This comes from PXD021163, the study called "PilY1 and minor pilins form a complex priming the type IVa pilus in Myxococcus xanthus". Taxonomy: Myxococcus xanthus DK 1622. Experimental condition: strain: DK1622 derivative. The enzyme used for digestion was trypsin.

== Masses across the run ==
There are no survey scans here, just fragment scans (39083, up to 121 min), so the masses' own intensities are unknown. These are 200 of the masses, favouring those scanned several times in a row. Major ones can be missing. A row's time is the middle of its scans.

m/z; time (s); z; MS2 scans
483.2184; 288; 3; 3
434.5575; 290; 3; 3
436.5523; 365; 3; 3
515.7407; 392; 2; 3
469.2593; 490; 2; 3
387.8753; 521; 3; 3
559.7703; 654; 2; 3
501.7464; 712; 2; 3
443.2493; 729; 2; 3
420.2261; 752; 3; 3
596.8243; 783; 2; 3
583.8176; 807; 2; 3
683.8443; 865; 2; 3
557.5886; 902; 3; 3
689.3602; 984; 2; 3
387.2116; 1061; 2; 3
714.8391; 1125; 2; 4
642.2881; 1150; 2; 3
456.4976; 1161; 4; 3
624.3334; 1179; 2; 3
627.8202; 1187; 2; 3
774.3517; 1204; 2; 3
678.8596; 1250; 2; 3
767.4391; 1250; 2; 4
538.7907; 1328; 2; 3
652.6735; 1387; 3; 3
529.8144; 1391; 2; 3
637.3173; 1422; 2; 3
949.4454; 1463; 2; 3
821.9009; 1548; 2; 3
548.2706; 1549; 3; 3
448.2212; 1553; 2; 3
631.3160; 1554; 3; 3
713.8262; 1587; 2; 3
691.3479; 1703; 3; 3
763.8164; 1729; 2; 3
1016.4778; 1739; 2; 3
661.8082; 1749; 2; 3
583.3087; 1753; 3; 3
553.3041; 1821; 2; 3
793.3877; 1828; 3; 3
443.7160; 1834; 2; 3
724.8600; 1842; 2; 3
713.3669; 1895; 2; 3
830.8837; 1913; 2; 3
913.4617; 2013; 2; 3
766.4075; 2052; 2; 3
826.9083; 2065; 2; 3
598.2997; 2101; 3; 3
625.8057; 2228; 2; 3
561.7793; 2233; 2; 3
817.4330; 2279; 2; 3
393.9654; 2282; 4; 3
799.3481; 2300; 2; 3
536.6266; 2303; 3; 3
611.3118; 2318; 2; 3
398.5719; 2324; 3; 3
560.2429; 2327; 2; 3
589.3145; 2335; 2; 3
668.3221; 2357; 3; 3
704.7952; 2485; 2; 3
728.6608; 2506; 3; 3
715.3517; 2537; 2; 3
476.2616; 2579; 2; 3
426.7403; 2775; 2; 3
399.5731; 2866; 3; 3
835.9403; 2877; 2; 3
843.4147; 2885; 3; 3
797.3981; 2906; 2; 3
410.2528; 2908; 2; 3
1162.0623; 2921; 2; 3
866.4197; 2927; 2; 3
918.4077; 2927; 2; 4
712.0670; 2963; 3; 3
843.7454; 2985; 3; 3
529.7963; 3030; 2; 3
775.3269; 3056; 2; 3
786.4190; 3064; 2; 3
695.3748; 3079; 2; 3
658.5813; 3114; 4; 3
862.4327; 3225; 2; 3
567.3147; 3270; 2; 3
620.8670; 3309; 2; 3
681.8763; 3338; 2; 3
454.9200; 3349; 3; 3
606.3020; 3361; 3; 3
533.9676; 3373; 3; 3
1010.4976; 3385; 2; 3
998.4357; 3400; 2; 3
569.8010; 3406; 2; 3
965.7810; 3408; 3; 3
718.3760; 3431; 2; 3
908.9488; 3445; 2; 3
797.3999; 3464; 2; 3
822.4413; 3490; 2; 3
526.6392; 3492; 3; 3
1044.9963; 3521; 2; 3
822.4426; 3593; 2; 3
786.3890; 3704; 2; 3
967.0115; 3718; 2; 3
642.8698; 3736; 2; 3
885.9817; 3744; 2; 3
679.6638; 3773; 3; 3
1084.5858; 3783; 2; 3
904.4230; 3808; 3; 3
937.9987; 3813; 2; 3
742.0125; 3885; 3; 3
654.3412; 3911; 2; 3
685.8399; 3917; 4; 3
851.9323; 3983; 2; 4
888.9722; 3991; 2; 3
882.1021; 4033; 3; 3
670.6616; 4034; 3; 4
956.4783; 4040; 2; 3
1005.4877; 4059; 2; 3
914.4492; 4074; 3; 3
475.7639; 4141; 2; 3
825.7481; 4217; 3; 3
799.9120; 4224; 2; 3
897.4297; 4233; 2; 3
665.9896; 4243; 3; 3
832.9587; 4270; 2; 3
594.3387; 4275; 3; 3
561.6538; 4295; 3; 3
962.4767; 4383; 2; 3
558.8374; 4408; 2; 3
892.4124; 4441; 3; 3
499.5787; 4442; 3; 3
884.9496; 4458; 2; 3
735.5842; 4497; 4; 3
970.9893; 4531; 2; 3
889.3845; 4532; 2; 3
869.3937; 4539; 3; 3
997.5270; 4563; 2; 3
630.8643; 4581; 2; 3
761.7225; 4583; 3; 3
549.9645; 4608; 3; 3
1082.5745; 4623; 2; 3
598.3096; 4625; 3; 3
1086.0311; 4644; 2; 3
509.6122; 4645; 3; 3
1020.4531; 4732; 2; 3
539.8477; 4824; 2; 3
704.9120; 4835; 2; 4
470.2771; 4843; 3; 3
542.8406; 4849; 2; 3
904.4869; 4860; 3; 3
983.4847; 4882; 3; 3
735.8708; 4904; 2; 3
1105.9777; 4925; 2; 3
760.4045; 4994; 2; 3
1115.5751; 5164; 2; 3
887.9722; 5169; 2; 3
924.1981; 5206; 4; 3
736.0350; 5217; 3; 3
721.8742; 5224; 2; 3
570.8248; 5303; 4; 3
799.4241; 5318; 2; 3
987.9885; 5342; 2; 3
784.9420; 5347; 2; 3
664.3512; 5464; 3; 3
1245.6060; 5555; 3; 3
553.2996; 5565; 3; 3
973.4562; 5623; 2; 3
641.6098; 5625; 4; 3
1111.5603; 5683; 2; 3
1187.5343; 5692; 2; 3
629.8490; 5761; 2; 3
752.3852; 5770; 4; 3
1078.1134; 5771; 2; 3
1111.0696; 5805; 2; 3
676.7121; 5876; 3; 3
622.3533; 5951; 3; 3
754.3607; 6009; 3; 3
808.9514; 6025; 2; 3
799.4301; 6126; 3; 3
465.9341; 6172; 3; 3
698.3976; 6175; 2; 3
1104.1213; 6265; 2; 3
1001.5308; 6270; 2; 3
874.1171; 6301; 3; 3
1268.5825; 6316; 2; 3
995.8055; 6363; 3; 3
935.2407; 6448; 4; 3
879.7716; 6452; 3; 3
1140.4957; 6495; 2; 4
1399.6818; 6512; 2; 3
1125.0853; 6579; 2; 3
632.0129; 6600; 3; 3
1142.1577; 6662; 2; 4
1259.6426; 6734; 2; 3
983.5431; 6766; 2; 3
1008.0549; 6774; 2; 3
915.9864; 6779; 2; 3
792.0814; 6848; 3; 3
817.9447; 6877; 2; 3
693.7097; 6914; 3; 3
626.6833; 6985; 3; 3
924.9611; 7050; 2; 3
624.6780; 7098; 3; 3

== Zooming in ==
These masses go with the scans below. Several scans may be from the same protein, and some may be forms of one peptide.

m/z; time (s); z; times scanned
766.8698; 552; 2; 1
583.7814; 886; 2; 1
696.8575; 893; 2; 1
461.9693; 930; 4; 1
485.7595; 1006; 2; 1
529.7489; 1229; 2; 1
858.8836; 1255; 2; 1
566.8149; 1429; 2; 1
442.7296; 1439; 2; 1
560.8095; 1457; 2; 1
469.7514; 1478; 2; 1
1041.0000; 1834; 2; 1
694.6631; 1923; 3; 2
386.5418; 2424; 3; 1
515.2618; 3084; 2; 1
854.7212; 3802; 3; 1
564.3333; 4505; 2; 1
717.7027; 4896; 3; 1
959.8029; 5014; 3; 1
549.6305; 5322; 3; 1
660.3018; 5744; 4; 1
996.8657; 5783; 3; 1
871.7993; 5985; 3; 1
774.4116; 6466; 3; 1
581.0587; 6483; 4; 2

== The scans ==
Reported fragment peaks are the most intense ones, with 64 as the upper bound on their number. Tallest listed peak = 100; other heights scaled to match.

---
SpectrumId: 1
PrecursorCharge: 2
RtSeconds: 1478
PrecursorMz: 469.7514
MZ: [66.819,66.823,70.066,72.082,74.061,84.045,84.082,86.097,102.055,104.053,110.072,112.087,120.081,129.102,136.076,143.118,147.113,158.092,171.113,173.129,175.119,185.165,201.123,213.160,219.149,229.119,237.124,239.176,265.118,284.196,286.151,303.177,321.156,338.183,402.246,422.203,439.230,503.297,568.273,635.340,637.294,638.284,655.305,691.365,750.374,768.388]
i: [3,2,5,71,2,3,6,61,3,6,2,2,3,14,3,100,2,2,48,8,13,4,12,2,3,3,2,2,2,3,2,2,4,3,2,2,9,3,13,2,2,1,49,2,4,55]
Fragment matches:
143.118	a2
72.082	Imm-V
86.097	Imm-L/I
768.388	y6
655.305	y5
171.113	b2
175.119	y1
568.273	y4
201.123	LS internal
439.230	y3
173.129	LS-CO internal
321.156	y2-NH3
750.374	y6-H2O
185.165	VL-CO internal
84.045	Imm-E-H2O
284.196	b3
102.055	Imm-E
136.076	Imm-Y
338.183	y2
158.092	y1-NH3
637.294	y5-H2O
112.087	Imm-R-NH3
237.124	TY-CO internal
74.061	Imm-T
213.160	VL internal
265.118	TY internal
422.203	y3-NH3
638.284	y5-NH3
Ranking:
  AVLSETYR (0.99)

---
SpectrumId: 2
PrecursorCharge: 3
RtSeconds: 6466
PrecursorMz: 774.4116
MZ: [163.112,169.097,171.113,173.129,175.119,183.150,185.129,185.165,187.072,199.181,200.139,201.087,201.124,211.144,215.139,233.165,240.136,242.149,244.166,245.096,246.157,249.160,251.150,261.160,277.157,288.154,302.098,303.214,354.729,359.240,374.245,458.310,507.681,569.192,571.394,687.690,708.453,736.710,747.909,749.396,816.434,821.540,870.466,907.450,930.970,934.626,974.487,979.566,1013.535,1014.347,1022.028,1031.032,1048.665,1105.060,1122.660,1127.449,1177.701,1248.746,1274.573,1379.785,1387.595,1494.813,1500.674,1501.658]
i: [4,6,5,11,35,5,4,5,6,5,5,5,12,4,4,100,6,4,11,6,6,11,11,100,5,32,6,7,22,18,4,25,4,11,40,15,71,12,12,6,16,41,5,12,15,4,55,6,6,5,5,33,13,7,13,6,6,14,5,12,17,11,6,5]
Fragment matches:
233.165	a2
261.160	b2
708.453	y6
974.487	y18++
821.540	y7
571.394	y5
175.119	y1
1031.032	y19++
458.310	y4
354.729	y6++
359.240	y3
1387.595	b13
816.434	y14++
687.690	y19+++
930.970	y17++
1248.746	y11
1048.665	y9
747.909	y13++
736.710	y20+++
1379.785	y12
201.124	IS internal
173.129	IS-CO internal
1494.813	y13
251.150	IH internal
1500.674	b14
1177.701	y10
246.157	y2
201.087	AE internal
1022.028	y19-H2O++
934.626	y8
374.245	b3
185.129	LA internal
Ranking:
  IFISGGDHDMAENIIHLVLAR (0.99)

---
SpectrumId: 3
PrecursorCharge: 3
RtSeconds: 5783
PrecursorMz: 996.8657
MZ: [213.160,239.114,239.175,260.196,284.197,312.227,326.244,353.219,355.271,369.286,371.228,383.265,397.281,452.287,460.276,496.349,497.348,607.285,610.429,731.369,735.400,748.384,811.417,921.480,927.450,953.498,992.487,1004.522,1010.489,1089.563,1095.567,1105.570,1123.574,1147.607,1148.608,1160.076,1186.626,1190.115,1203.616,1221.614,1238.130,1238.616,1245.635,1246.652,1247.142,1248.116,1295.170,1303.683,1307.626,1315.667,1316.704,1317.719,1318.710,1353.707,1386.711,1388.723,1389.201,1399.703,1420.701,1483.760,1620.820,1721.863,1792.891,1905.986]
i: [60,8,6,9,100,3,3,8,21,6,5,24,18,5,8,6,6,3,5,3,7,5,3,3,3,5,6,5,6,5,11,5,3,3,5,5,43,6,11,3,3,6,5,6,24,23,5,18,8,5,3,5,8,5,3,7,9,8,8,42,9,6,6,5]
Fragment matches:
284.197	b3
213.160	b2
1186.626	y10
1483.760	y13
383.265	b4
355.271	a4
397.281	LAVL internal
1203.616	y22++
1095.567	y20++
260.196	y2
1620.820	y14
460.276	y4
239.114	TH internal
735.400	y6
1388.723	y26++
496.349	b5
1721.863	y15
1792.891	y16
1238.616	y23-NH3++
1089.563	y9
1905.986	y17
1315.667	y11
953.498	y17++
371.228	y3-H2O
1238.130	y23-H2O++
921.480	y7
1386.711	y12
Ranking:
  VLAVLSSEGQVLATHPAEPPAWFQAELK (0.99)

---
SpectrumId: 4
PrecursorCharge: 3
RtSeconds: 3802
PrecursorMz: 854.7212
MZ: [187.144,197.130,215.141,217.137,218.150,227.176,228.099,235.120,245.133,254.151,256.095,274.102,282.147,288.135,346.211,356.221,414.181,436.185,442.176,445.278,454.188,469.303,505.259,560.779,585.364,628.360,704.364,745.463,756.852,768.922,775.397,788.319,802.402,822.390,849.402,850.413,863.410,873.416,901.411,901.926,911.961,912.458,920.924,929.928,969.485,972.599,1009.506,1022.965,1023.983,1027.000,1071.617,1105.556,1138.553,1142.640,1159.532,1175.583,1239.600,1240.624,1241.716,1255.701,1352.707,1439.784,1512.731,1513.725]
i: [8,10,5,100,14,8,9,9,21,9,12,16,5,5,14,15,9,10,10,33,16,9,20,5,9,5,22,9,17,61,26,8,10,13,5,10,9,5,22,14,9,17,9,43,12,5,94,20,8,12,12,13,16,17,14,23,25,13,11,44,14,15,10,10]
Fragment matches:
217.137	a2
1009.506	y11
929.928	y19++
445.278	y5
775.397	y9
1239.600	y13
704.364	y8
901.411	y18++
245.133	b2
1022.965	y20++
505.259	y11++
756.852	y15++
912.458	y10
274.102	N[Deamidated]GT internal
1138.553	y12
1352.707	y14
346.211	y4
1159.532	y23++
218.150	y2
822.390	y16++
256.095	N[Deamidated]GT-H2O internal
1513.725	y15 M+1
197.130	LT-H2O internal
1512.731	y15
920.924	y19-H2O++
235.120	PH internal
187.144	LT-CO internal
288.135	TW internal
215.141	LT internal
560.779	y12-H2O++
Ranking:
  MLN[Deamidated]GTWGGTMC[Carbamidomethyl]LTEPHAGSDVGAAK (0.95)

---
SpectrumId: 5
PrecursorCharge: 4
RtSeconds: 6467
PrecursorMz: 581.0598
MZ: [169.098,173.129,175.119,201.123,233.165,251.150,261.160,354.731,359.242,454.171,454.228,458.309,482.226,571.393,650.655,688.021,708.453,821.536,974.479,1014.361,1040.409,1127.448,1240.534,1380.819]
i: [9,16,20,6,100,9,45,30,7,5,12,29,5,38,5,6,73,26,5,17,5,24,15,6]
Same neutral mass as scan 2, at another charge and at about the same time. Shared peaks include scan 2's b2, y1, y3, y4, y5, y6, y6++ and y7.
Fragment matches:
233.165	a2
708.453	y6
261.160	b2
571.393	y5
354.731	y6++
458.309	y4
821.536	y7
175.119	y1
173.129	IS-CO internal
251.150	IH internal
359.242	y3
201.123	IS internal
Ranking:
  IFISGGDHDMAENIIHLVLAR (0.90)

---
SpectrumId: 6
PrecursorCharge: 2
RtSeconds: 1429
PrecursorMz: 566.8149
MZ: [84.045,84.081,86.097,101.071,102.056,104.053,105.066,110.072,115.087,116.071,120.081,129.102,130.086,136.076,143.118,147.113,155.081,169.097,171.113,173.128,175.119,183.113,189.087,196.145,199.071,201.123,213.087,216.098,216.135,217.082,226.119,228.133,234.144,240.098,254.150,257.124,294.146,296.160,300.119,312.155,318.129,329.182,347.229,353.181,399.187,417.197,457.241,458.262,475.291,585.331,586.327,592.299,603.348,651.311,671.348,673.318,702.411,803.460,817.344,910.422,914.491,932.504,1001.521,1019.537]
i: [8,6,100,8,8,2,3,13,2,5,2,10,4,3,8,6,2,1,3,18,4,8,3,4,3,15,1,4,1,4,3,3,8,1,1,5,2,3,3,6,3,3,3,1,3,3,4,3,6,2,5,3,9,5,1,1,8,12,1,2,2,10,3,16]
Fragment matches:
86.097	Imm-L/I
173.128	a2
1019.537	y9
201.123	b2
803.460	y7
129.102	y1-H2O
932.504	y8
603.348	y5
101.071	Imm-Q
183.113	b2-H2O
84.045	Imm-E-H2O
102.056	Imm-E
234.144	y2
702.411	y6
84.081	Imm-K-NH3
147.113	y1
312.155	b3-H2O
475.291	y4
257.124	QQ internal
217.082	SE internal
457.241	TVQQ internal
130.086	y1-NH3
347.229	y3
300.119	SET-H2O internal
189.087	SE-CO internal
199.071	SE-H2O internal
1001.521	y9-H2O
329.182	TVQ internal
228.133	VQ internal
318.129	SET internal
458.262	y4-NH3
417.197	SETV internal
914.491	y8-H2O
585.331	y5-H2O
216.135	y2-H2O
Ranking:
  ISETVQQISK (0.99)

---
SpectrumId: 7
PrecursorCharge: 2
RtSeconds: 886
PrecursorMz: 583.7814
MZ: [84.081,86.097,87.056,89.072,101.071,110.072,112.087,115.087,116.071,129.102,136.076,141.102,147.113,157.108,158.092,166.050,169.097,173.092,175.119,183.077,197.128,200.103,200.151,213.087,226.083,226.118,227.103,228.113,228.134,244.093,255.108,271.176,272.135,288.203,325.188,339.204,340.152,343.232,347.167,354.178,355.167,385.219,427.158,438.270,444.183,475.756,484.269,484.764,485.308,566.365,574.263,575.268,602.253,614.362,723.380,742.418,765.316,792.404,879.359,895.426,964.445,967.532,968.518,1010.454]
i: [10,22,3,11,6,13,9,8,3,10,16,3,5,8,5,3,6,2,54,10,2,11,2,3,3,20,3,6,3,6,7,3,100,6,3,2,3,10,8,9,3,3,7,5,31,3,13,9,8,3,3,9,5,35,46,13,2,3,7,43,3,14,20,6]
Fragment matches:
272.135	b2
175.119	y1
723.380	y6
895.426	y8
444.183	b4
86.097	Imm-L/I
136.076	Imm-Y
575.268	precursor-NH3++
112.087	Imm-R-NH3
157.108	y1-H2O
879.359	b8
255.108	b2-NH3
427.158	b4-NH3
288.203	y2
1010.454	y9
158.092	y1-NH3
602.253	b6
271.176	y2-NH3
228.134	NI internal
87.056	Imm-N
385.219	y3-NH3
765.316	b7
Ranking:
  RN[Deamidated]GDGTYNIR (0.99)

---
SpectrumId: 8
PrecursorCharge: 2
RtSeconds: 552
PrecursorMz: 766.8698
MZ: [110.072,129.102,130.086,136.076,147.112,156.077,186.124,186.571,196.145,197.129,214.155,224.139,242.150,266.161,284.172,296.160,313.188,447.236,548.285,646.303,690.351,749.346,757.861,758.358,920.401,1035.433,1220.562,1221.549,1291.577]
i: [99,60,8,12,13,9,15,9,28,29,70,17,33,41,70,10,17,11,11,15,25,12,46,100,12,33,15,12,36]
Fragment matches:
758.358	precursor-NH3++
110.072	Imm-H
214.155	a2
284.172	y2
129.102	y1-H2O
757.861	precursor-H2O++
266.161	y2-H2O
1291.577	y12
1035.433	y9
242.150	b2
690.351	y6
224.139	b2-H2O
313.188	b3
186.124	GK internal
646.303	y12++
1220.562	y11
147.112	y1
136.076	Imm-Y
920.401	y8
548.285	y4
447.236	y3
296.160	b3-NH3
130.086	y1-NH3
Ranking:
  QLAGKDDDAATYHK (0.99)

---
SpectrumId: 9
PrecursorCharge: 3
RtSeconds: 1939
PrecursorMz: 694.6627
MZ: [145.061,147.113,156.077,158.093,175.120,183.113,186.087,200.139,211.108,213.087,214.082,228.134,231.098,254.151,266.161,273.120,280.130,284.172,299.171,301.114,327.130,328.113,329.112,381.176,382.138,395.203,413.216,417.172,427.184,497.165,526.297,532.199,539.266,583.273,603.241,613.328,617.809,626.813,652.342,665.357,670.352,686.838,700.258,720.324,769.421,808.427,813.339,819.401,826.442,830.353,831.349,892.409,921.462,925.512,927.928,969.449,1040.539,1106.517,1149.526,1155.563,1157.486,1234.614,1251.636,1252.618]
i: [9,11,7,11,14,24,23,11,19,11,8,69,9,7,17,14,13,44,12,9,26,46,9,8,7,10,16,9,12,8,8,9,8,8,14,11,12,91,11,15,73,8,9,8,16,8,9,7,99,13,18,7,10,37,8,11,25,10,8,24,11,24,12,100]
Fragment matches:
1252.618	y12
826.442	y8
626.813	y12++
670.352	y6
228.134	b2
328.113	PN[Deamidated]D internal
284.172	y2
925.512	y9
1040.539	y10
1234.614	y12-H2O
1155.563	y11
186.087	NA internal
211.108	b2-NH3
266.161	y2-H2O
769.421	y7
413.216	y3
273.120	SGQ internal
617.809	y12-H2O++
299.171	b3
427.184	PN[Deamidated]DV internal
652.342	y6-H2O
200.139	a2
147.113	y1
213.087	PN[Deamidated] internal
613.328	y5
158.093	NA-CO internal
395.203	y3-H2O
813.339	b9-NH3
301.114	NAD internal
145.061	GS internal
927.928	y19++
526.297	y4
808.427	y8-H2O
583.273	PN[Deamidated]DVGV internal
892.409	y18++
Ranking:
  INADGSSGQPN[Deamidated]DVGVGSIEHK (0.99)

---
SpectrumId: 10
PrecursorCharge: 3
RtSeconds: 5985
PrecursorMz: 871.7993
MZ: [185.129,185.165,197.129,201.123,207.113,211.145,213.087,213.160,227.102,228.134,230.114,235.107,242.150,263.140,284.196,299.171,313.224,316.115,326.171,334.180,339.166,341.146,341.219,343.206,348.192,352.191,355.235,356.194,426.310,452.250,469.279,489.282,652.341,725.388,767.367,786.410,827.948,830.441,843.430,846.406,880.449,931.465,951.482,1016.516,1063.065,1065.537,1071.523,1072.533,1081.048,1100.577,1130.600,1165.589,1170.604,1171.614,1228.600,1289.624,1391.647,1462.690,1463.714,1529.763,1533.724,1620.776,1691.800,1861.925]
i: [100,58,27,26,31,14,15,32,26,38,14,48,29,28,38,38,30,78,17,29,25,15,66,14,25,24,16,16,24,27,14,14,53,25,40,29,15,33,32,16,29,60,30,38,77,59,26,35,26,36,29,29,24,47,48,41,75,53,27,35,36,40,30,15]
Fragment matches:
185.129	b2
1391.647	y11
341.219	b4
931.465	y17++
1065.537	y9
1462.690	y12
652.341	y5
1228.600	y10
235.107	AY internal
1620.776	y14
767.367	y6
299.171	GIQ internal
284.196	b3
1016.516	y19++
228.134	AVG internal
1533.724	y13
207.113	AY-CO internal
951.482	y8
313.224	a4
1691.800	y15
880.449	y7
242.150	IQ internal
1165.589	y22++
1071.523	y20-H2O++
846.406	y15++
356.194	GIQG internal
355.235	IGLA internal
1861.925	y17
489.282	y4
230.114	ASA internal
Ranking:
  IAVGIQGIGLASAAYYNALDYAKDR (0.90)

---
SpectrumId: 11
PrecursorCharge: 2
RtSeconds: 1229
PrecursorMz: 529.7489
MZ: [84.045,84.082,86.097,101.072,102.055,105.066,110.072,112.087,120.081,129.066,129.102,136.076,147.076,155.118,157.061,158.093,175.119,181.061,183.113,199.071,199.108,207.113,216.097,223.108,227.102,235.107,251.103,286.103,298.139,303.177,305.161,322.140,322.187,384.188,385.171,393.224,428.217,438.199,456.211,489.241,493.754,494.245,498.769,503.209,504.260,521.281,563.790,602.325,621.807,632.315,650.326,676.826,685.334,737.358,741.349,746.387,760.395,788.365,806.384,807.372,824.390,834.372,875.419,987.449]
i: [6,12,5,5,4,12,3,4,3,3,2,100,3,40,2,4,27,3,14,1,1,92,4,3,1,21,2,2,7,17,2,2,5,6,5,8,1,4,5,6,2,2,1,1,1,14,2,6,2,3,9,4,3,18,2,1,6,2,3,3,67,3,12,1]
Fragment matches:
136.076	Imm-Y
207.113	a2
824.390	y7
175.119	y1
235.107	b2
737.358	y6
521.281	y4
650.326	y5
393.224	y3
84.045	Imm-E-H2O
322.187	y2
101.072	Imm-Q
102.055	Imm-E
158.093	y1-NH3
112.087	Imm-R-NH3
806.384	y7-H2O
223.108	YS-CO internal
632.315	y5-H2O
120.081	Imm-F
251.103	YS internal
322.140	b3
305.161	y2-NH3
504.260	y4-NH3
987.449	y8
Ranking:
  AYSSEQAFR (0.99)

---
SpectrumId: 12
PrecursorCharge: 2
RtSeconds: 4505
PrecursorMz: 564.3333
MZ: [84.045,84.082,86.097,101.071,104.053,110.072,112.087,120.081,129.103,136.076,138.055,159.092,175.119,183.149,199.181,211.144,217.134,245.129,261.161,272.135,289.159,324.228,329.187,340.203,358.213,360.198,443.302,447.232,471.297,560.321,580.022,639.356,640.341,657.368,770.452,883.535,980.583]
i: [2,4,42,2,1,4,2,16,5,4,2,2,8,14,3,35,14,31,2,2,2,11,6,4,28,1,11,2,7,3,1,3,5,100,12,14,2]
Fragment matches:
657.368	y6
86.097	Imm-L/I
211.144	PL internal
245.129	b2
358.213	b3
120.081	Imm-F
183.149	PL-CO internal
217.134	a2
883.535	y8
770.452	y7
443.302	a4
324.228	PLI internal
175.119	y1
471.297	b4
329.187	y6++
640.341	y6-NH3
340.203	b3-H2O
639.356	y6-H2O
560.321	y5
447.232	y4
980.583	y9
112.087	Imm-R-NH3
289.159	y2
272.135	y2-NH3
360.198	y3
Ranking:
  FPLIPLSANR (0.99)

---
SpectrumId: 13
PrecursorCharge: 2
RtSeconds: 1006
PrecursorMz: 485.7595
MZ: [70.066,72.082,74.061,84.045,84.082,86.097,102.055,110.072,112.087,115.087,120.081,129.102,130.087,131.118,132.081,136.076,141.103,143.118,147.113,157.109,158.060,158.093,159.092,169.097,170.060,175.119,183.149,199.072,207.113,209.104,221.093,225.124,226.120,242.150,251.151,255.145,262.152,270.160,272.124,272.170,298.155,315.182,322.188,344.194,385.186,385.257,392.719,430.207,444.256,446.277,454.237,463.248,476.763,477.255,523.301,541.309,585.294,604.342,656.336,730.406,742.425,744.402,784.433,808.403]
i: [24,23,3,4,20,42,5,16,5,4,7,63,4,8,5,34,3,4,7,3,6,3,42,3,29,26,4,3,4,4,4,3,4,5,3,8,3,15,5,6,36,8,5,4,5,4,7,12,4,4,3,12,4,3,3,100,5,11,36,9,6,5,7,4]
Fragment matches:
541.309	y5
159.092	Imm-W
298.155	b2-NH3
656.336	y6
175.119	y1
70.066	Imm-P
84.082	Imm-K-NH3
430.207	b3
255.145	y2-NH3
315.182	b2
392.719	y7++
784.433	y7
272.170	y2
112.087	Imm-R-NH3
444.256	y4
74.061	Imm-T
262.152	y5-H2O++
169.097	AP internal
523.301	y5-H2O
157.109	y1-H2O
158.093	y1-NH3
141.103	AP-CO internal
Ranking:
  WKDPTAPR (0.99)

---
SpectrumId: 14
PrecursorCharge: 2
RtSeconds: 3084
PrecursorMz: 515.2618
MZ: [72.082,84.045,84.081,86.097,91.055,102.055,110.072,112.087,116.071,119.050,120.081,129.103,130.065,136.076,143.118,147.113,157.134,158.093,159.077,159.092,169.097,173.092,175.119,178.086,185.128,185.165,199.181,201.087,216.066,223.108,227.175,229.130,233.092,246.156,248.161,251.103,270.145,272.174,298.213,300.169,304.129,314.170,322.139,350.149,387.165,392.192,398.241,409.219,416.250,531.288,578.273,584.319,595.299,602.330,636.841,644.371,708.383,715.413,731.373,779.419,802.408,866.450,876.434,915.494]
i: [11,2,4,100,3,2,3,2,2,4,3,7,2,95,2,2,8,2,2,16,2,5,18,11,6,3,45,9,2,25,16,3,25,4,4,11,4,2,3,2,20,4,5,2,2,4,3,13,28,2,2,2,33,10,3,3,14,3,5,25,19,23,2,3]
Fragment matches:
86.097	Imm-L/I
136.076	Imm-Y
595.299	y4
779.419	y6
233.092	b2-H2O
223.108	a2
866.450	y7
304.129	b3-H2O
175.119	y1
159.092	Imm-W
708.383	y5
409.219	y3
251.103	b2
157.134	AL-CO internal
185.128	AL internal
322.139	b3
246.156	y2
392.192	y3-NH3
229.130	y2-NH3
272.174	LW-CO internal
300.169	LW internal
578.273	y4-NH3
350.149	WY internal
158.093	y1-NH3
112.087	Imm-R-NH3
159.077	SA internal
Ranking:
  YSALWYAR (0.99)
Probable second peptide in the scan: LLAEWPATK [z=2] - y1 147.113, b2 227.175, y2 248.161, b3 298.213, y4 416.250, y5 602.330, y6 731.373, y7 802.408, y8 915.494

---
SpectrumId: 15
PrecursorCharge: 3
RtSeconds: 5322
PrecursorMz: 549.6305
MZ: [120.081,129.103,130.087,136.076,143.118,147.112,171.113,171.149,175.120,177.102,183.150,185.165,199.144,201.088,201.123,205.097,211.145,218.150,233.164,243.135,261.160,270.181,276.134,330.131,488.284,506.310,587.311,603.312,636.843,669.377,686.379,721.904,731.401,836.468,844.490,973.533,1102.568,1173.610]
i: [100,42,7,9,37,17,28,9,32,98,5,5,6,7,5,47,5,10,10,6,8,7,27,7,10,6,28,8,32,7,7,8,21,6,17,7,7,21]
Fragment matches:
120.081	Imm-F
177.102	a2
205.097	b2
143.118	AV-CO internal
175.120	y1
636.843	b12++
171.113	AV internal
587.311	y10++
276.134	b3
731.401	y6
1173.610	y10
844.490	y7
488.284	y4
171.149	VV-CO internal
603.312	y5
721.904	y13++
686.379	y12++
973.533	y8
201.088	AE internal
270.181	AVV internal
1102.568	y9
330.131	AEE internal
243.135	EI internal
199.144	VV internal
Ranking:
  GFAVVAEEIKDLAER (0.99)

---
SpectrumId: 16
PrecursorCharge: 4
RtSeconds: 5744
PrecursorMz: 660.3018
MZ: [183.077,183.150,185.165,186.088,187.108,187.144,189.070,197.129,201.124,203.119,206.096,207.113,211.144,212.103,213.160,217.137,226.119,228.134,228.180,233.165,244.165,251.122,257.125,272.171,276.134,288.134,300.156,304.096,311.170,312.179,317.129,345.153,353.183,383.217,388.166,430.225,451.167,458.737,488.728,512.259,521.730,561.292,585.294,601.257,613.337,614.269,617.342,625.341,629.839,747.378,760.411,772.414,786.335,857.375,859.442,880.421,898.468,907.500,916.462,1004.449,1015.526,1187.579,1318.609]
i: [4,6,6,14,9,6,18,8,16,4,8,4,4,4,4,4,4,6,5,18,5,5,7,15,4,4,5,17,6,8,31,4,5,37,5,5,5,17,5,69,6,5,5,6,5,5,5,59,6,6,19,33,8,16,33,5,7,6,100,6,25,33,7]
Fragment matches:
916.462	y8
512.259	y4
625.341	y5
383.217	y3
1187.579	y11
859.442	y7
772.414	y6
317.129	b3
1015.526	y9
189.070	b2
458.737	y8++
304.096	MGD internal
186.088	GQ internal
312.179	y2
898.468	y8-H2O
257.125	QQ internal
1318.609	y12
388.166	b4
451.167	FMGD internal
585.294	y11-H2O++
430.225	y7++
276.134	FQ internal
Ranking:
  MGQAGGMHFQQFMGDVGSFIEAHR (0.99)

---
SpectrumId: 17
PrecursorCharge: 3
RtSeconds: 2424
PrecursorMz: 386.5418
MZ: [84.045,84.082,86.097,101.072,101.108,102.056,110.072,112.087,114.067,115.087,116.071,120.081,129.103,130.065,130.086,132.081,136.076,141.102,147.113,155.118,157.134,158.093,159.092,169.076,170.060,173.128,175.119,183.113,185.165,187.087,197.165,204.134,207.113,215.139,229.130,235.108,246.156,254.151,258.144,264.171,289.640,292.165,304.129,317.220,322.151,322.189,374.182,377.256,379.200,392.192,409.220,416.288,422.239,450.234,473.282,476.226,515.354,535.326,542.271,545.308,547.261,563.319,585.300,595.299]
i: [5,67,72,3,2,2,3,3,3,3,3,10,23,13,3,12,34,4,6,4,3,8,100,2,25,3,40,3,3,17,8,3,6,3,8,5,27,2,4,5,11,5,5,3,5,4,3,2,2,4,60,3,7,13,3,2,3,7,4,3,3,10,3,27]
Compared with scan 14, this peptide measures about 128.09 Da heavier. Shared peaks include that scan's y1, y2, y3 and y4. Moved by the same mass: that scan's b2 to 379.200 (b3 here), b3 to 450.234 (b4 here).
Fragment matches:
159.092	Imm-W
86.097	Imm-L/I
84.082	Imm-K-NH3
409.220	y3
175.119	y1
136.076	Imm-Y
595.299	y4
246.156	y2
450.234	b4
289.640	y4-NH3++
563.319	b5
158.093	y1-NH3
229.130	y2-NH3
535.326	a5
422.239	a4
207.113	YA-CO internal
264.171	a2
292.165	b2
235.108	YA internal
392.192	y3-NH3
112.087	Imm-R-NH3
545.308	b5-H2O
379.200	b3
101.108	a1
Ranking:
  KYSALWYAR (0.99)

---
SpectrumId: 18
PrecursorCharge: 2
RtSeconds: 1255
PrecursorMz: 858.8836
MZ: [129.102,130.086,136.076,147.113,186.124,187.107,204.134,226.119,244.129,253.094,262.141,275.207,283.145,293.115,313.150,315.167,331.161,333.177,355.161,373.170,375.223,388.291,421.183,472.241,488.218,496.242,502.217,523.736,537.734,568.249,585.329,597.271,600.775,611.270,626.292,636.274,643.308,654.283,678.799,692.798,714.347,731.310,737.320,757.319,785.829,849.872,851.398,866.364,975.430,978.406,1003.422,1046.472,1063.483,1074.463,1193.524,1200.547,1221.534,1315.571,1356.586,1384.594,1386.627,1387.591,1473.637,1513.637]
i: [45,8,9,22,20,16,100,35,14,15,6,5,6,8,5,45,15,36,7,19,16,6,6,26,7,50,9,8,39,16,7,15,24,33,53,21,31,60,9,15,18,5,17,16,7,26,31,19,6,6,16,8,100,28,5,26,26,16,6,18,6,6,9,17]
Fragment matches:
204.134	y2
1063.483	y9
654.283	b7
626.292	a7
496.242	y4
315.167	y3-H2O
129.102	y1-H2O
537.734	b11++
333.177	y3
226.119	b3-H2O
611.270	b12++
643.308	y5
851.398	y7
1074.463	b11
1200.547	y10
849.872	precursor-H2O++
1221.534	b12
600.775	y10++
147.113	y1
636.274	b7-H2O
186.124	y2-H2O
866.364	b9
373.170	VSAD internal
714.347	y6
1384.594	b13
1513.637	b14
737.320	y13++
1003.422	b10
568.249	PDHAF internal
187.107	y2-NH3
1315.571	y11
757.319	b14++
692.798	b13++
331.161	b4
253.094	DH internal
244.129	b3
1473.637	y13
136.076	Imm-Y
502.217	b10++
130.086	y1-NH3
523.736	y9-NH3++
293.115	YE internal
1046.472	a11
785.829	b15++
975.430	a10
421.183	ADHP internal
313.150	b4-H2O
Ranking:
  GSVSADHPDHAFYEGK (0.99)

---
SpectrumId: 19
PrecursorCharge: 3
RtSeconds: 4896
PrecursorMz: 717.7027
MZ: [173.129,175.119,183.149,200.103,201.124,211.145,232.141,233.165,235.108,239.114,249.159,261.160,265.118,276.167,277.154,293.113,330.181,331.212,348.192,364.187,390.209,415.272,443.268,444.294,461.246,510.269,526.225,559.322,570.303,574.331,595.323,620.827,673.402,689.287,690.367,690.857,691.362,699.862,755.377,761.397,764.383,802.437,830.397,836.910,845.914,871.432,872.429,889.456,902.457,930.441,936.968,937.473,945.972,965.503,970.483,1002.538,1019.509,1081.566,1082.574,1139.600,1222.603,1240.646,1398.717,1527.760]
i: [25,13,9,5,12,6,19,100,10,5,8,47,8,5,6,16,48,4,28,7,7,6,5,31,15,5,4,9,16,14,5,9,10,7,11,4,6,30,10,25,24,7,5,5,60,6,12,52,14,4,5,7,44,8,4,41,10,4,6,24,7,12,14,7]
Fragment matches:
233.165	a2
845.914	y15++
889.456	y8
330.181	b3-H2O
261.160	b2
945.972	y17++
1002.538	y9
444.294	y4
699.862	y13++
348.192	b3
761.397	y7
173.129	SI-CO internal
764.383	y14++
1139.600	y10
232.141	y2
570.303	y10++
293.113	YE internal
902.457	y16++
1398.717	y13
175.119	y1
1240.646	y11
872.429	y8-NH3
201.124	SI internal
690.367	y6
235.108	FS internal
755.377	y14-H2O++
1019.509	y18++
559.322	y5
620.827	y11++
265.118	YE-CO internal
249.159	IY-CO internal
1527.760	y14
364.187	SIY internal
937.473	y17-H2O++ M+1
277.154	IY internal
691.362	y13-H2O++ M+1
936.968	y17-H2O++
239.114	TH internal
443.268	b4-H2O
836.910	y15-H2O++
200.103	QA internal
331.212	y3
690.857	y13-H2O++
Ranking:
  IFSIYEGTTHIQAMDLVGR (0.99)

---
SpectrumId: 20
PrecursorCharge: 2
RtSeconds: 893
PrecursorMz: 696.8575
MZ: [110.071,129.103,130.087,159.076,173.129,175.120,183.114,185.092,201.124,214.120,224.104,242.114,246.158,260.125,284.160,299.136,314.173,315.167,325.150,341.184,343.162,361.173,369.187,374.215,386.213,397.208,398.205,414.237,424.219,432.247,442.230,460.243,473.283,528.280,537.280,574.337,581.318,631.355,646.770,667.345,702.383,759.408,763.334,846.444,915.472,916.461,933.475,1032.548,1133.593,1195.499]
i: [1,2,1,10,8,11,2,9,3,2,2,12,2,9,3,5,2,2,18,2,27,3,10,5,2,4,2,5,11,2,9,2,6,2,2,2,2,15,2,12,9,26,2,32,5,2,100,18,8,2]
Fragment matches:
933.475	y10
846.444	y9
343.162	b4-H2O
759.408	y8
1032.548	y11
631.355	y6
242.114	b3-H2O
175.120	y1
159.076	b2
442.230	b5-H2O
260.125	b3
702.383	y7
1133.593	y12
173.129	TV-CO internal
473.283	y4
915.472	y10-H2O
374.215	y3
361.173	b4
201.124	TV internal
246.158	y2
460.243	b5
916.461	y10-NH3
432.247	a5
574.337	y5
183.114	TV-H2O internal
Ranking:
  TGTTVSSGAGTVQAR (0.99)

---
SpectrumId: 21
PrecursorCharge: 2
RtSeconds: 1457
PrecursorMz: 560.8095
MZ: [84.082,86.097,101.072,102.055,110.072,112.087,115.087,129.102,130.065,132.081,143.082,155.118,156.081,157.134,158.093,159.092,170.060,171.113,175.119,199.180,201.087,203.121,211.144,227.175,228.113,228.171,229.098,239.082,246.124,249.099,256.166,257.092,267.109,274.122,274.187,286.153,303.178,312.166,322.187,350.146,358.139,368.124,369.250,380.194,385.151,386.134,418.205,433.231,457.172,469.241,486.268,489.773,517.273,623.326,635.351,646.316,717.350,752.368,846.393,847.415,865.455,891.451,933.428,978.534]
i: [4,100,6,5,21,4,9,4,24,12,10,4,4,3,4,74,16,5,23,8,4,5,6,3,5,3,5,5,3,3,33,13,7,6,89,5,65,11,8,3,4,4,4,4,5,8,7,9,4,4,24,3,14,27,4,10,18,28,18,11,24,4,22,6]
Fragment matches:
86.097	Imm-L/I
274.187	y2
256.166	b3
752.368	y6
623.326	y5
486.268	y4
865.455	y7
175.119	y1
110.072	Imm-H
312.166	y5++
143.082	b2
433.231	y7++
115.087	a2
199.180	II-CO internal
267.109	EH internal
978.534	y8
102.055	Imm-E
469.241	y4-NH3
112.087	Imm-R-NH3
369.250	b4
158.093	y1-NH3
635.351	b6
380.194	IEH internal
350.146	HPD internal
249.099	EH-H2O internal
228.171	a3
227.175	II internal
489.773	y8++
Ranking:
  AAIIEHPDVR (0.99)
Probable second peptide in the scan: WSEAEVDQR [z=2] - y2 303.178, y3 418.205, y4 517.273, y5 646.316, y6 717.350, y7 846.393, y8 933.428

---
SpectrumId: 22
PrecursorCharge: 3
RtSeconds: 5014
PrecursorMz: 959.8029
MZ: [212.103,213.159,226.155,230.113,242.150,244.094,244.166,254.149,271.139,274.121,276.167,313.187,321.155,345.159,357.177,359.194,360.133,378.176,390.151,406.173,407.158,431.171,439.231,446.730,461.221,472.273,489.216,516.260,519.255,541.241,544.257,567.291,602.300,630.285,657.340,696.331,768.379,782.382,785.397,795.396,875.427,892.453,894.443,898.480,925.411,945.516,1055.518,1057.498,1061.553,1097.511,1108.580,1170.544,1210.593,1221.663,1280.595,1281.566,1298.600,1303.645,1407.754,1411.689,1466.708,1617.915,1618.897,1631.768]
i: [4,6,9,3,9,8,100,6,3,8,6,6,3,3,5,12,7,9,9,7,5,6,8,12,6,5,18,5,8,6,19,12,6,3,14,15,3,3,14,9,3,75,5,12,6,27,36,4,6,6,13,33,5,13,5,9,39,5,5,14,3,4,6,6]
Fragment matches:
892.453	y7
1298.600	y10
1055.518	y8
1170.544	y9
544.257	b5
696.331	y5
1411.689	y11
785.397	b7
657.340	b6
898.480	b8
567.291	y4
446.730	y7++
242.150	IQ internal
795.396	y6
1281.566	y10-NH3
244.094	QD internal
274.121	b2
439.231	y3
519.255	y8-H2O++
360.133	C[Carbamidomethyl]AQ internal
1631.768	y13
431.171	C[Carbamidomethyl]AQA internal
1061.553	b9
313.187	QAI internal
276.167	y2
357.177	IQD internal
407.158	QDY internal
1303.645	b13
516.260	a5
1280.595	y10-H2O
345.159	b3
875.427	y7-NH3
271.139	AQA internal
1466.708	b14
Ranking:
  LC[Carbamidomethyl]AQAIQIYGGAGYIQDYPVEQYTR (0.99)

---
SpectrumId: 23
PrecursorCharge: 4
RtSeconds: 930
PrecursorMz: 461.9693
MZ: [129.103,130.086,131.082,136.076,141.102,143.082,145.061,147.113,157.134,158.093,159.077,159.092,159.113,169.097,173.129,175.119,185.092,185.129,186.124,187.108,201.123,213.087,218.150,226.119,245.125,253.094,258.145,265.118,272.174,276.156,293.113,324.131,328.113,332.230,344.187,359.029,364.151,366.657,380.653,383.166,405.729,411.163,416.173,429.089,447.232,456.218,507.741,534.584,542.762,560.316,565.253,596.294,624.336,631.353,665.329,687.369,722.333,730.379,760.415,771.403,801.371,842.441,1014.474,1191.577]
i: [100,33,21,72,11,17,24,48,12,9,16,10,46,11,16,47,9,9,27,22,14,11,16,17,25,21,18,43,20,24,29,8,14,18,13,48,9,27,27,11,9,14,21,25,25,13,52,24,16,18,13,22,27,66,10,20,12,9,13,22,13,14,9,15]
Compared with scan 18, this peptide measures about 128.10 Da heavier. Shared peaks include that scan's y1. Moved by the same mass: that scan's y2 to 332.230 (y3 here), y4 to 624.336 (y5 here), y5 to 771.403 (y6 here), y6 to 842.441 (y7 here), y9 to 1191.577 (y10 here).
Fragment matches:
129.103	y1-H2O
136.076	Imm-Y
147.113	y1
130.086	y1-NH3
624.336	y5
145.061	b2
534.584	y14+++
771.403	y6
596.294	y10++
332.230	y3
258.145	VSA internal
226.119	b3-H2O
1191.577	y10
411.163	SADH internal
842.441	y7
801.371	y14++
722.333	y12++
324.131	ADH internal
Ranking:
  GSVSADHPDHAFYEGKK (0.99)

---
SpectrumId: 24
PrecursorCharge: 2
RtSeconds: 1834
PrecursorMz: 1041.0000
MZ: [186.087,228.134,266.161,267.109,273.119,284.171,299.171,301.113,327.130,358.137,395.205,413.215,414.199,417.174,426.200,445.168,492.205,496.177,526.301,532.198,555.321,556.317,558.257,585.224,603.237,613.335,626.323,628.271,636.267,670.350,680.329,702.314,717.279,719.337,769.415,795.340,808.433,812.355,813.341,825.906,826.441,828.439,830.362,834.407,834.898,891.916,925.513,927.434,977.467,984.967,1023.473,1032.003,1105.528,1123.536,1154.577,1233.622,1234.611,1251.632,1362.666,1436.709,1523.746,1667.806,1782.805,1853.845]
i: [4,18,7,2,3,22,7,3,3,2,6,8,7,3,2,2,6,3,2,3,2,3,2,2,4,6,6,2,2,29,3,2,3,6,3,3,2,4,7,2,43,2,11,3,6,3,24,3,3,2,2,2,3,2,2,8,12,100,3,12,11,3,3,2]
Against scan 9, this peptide measures about 0.98 Da lighter. Shared peaks include that scan's y2, y3, y4, y5, y6, y7, y8 and y9. Shifted by that mass, divided by the ion's charge: scan 9's y11 to 1154.577, y12 to 1251.632, y12++ to 626.323, y18++ to 891.916.
Fragment matches:
1251.632	y12
826.441	y8
670.350	y6
925.513	y9
284.171	y2
228.134	b2
1436.709	y14
1234.611	y12-NH3
1523.746	y15
830.362	b9
413.215	y3
1233.622	y12-H2O
813.341	b9-NH3
299.171	b3
414.199	b4
266.161	y2-H2O
395.205	y3-H2O
613.335	y5
626.323	y12++
812.355	b9-H2O
186.087	NA internal
273.119	SGQ internal
1782.805	y18
1362.666	y13-NH3
834.407	y17++
891.916	y18++
301.113	NAD internal
327.130	PND internal
1667.806	y17
769.415	y7
927.434	b10
1154.577	y11
358.137	NADG internal
808.433	y8-H2O
526.301	y4
1032.003	precursor-H2O++
1853.845	y19
558.257	b6
426.200	PNDV internal
702.314	b8
267.109	EH internal
Ranking:
  INADGSSGQPNDVGVGSIEHK (0.99)

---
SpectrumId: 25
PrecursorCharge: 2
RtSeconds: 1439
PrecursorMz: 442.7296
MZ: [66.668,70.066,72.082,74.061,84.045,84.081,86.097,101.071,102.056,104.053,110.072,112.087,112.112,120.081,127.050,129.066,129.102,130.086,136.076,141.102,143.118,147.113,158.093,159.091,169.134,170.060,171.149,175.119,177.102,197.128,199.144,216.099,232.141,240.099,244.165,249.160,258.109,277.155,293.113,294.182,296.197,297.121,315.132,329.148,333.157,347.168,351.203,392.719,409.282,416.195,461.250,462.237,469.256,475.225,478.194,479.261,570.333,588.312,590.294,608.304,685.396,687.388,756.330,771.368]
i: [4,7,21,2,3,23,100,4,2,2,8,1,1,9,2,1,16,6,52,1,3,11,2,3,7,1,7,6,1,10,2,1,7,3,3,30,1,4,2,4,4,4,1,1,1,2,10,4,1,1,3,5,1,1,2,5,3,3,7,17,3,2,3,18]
Fragment matches:
86.097	Imm-L/I
136.076	Imm-Y
249.160	a2
84.081	Imm-K-NH3
771.368	y6
608.304	y5
129.102	y1-H2O
147.113	y1
351.203	y3
120.081	Imm-F
590.294	y5-H2O
130.086	y1-NH3
479.261	y4
462.237	y4-NH3
297.121	EQG-H2O internal
101.071	Imm-Q
294.182	y2
277.155	b2
84.045	Imm-E-H2O
240.099	EQ-H2O internal
461.250	y4-H2O
102.056	Imm-E
293.113	YE internal
478.194	YEQG internal
258.109	EQ internal
333.157	QGF internal
315.132	EQG internal
Ranking:
  LYEQGFK (0.99)

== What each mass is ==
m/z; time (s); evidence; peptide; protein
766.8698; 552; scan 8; QLAGKDDDAATYHK; Acyl-CoA dehydrogenase (Q1D3D6)
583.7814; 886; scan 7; RN[Deamidated]GDGTYNIR; Acyl-CoA dehydrogenase (Q1D3D6)
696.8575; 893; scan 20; TGTTVSSGAGTVQAR; rppA
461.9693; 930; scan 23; GSVSADHPDHAFYEGKK; Acyl-CoA dehydrogenase (Q1D3D6)
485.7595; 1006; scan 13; WKDPTAPR; Acyl-CoA dehydrogenase (Q1D3D6)
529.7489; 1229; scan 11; AYSSEQAFR; Acyl-CoA dehydrogenase (Q1D3D6)
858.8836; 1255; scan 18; GSVSADHPDHAFYEGK; Acyl-CoA dehydrogenase (Q1D3D6)
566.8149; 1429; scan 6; ISETVQQISK; rppA
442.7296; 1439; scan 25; LYEQGFK; Acyl-CoA dehydrogenase (Q1D3D6)
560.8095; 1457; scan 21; AAIIEHPDVR; Acyl-CoA dehydrogenase (Q1D3D6)
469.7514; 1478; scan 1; AVLSETYR; Acyl-CoA dehydrogenase (Q1D3D6)
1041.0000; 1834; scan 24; INADGSSGQPNDVGVGSIEHK; Acyl-CoA dehydrogenase (Q1D3D6)
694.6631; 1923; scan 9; INADGSSGQPN[Deamidated]DVGVGSIEHK; Acyl-CoA dehydrogenase (Q1D3D6)
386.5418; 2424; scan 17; KYSALWYAR; Acyl-CoA dehydrogenase (Q1D3D6)
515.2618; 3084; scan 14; YSALWYAR; Acyl-CoA dehydrogenase (Q1D3D6)
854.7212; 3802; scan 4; MLN[Deamidated]GTWGGTMC[Carbamidomethyl]LTEPHAGSDVGAAK; Acyl-CoA dehydrogenase (Q1D3D6)
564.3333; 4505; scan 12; FPLIPLSANR; Acyl-CoA dehydrogenase (Q1D3D6)
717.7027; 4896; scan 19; IFSIYEGTTHIQAMDLVGR; Acyl-CoA dehydrogenase (Q1D3D6)
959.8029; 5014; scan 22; LC[Carbamidomethyl]AQAIQIYGGAGYIQDYPVEQYTR; Acyl-CoA dehydrogenase (Q1D3D6)
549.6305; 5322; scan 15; GFAVVAEEIKDLAER; rppA
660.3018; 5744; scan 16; MGQAGGMHFQQFMGDVGSFIEAHR; Acyl-CoA dehydrogenase (Q1D3D6)
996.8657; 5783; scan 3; VLAVLSSEGQVLATHPAEPPAWFQAELK; rppA
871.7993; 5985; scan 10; IAVGIQGIGLASAAYYNALDYAKDR; Acyl-CoA dehydrogenase (Q1D3D6)
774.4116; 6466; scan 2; IFISGGDHDMAENIIHLVLAR; Acyl-CoA dehydrogenase (Q1D3D6)
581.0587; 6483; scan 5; IFISGGDHDMAENIIHLVLAR; Acyl-CoA dehydrogenase (Q1D3D6)

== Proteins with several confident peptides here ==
- Scans 1, 2, 4, 5, 7, 8, 9, 10, 11, 12, 13, 14, 16, 17, 18, 19, 21, 22, 23, 24 and 25: 19 peptides of Acyl-CoA dehydrogenase (MXAN_4671, Q1D3D6). These scans cover residues 44-51, 89-95, 157-181, 186-195, 199-219, 240-260, 304-328, 337-354, 383-396, 408-441, 445-463, 465-488, 524-533 and 559-583 of its 614 residues.
- Scans 3, 6, 15 and 20: 4 peptides of Methyl-accepting protein RppA (rppA, Q1CZX9). These scans cover residues 125-152, 297-311, 503-517 and 602-611 of its 723 residues.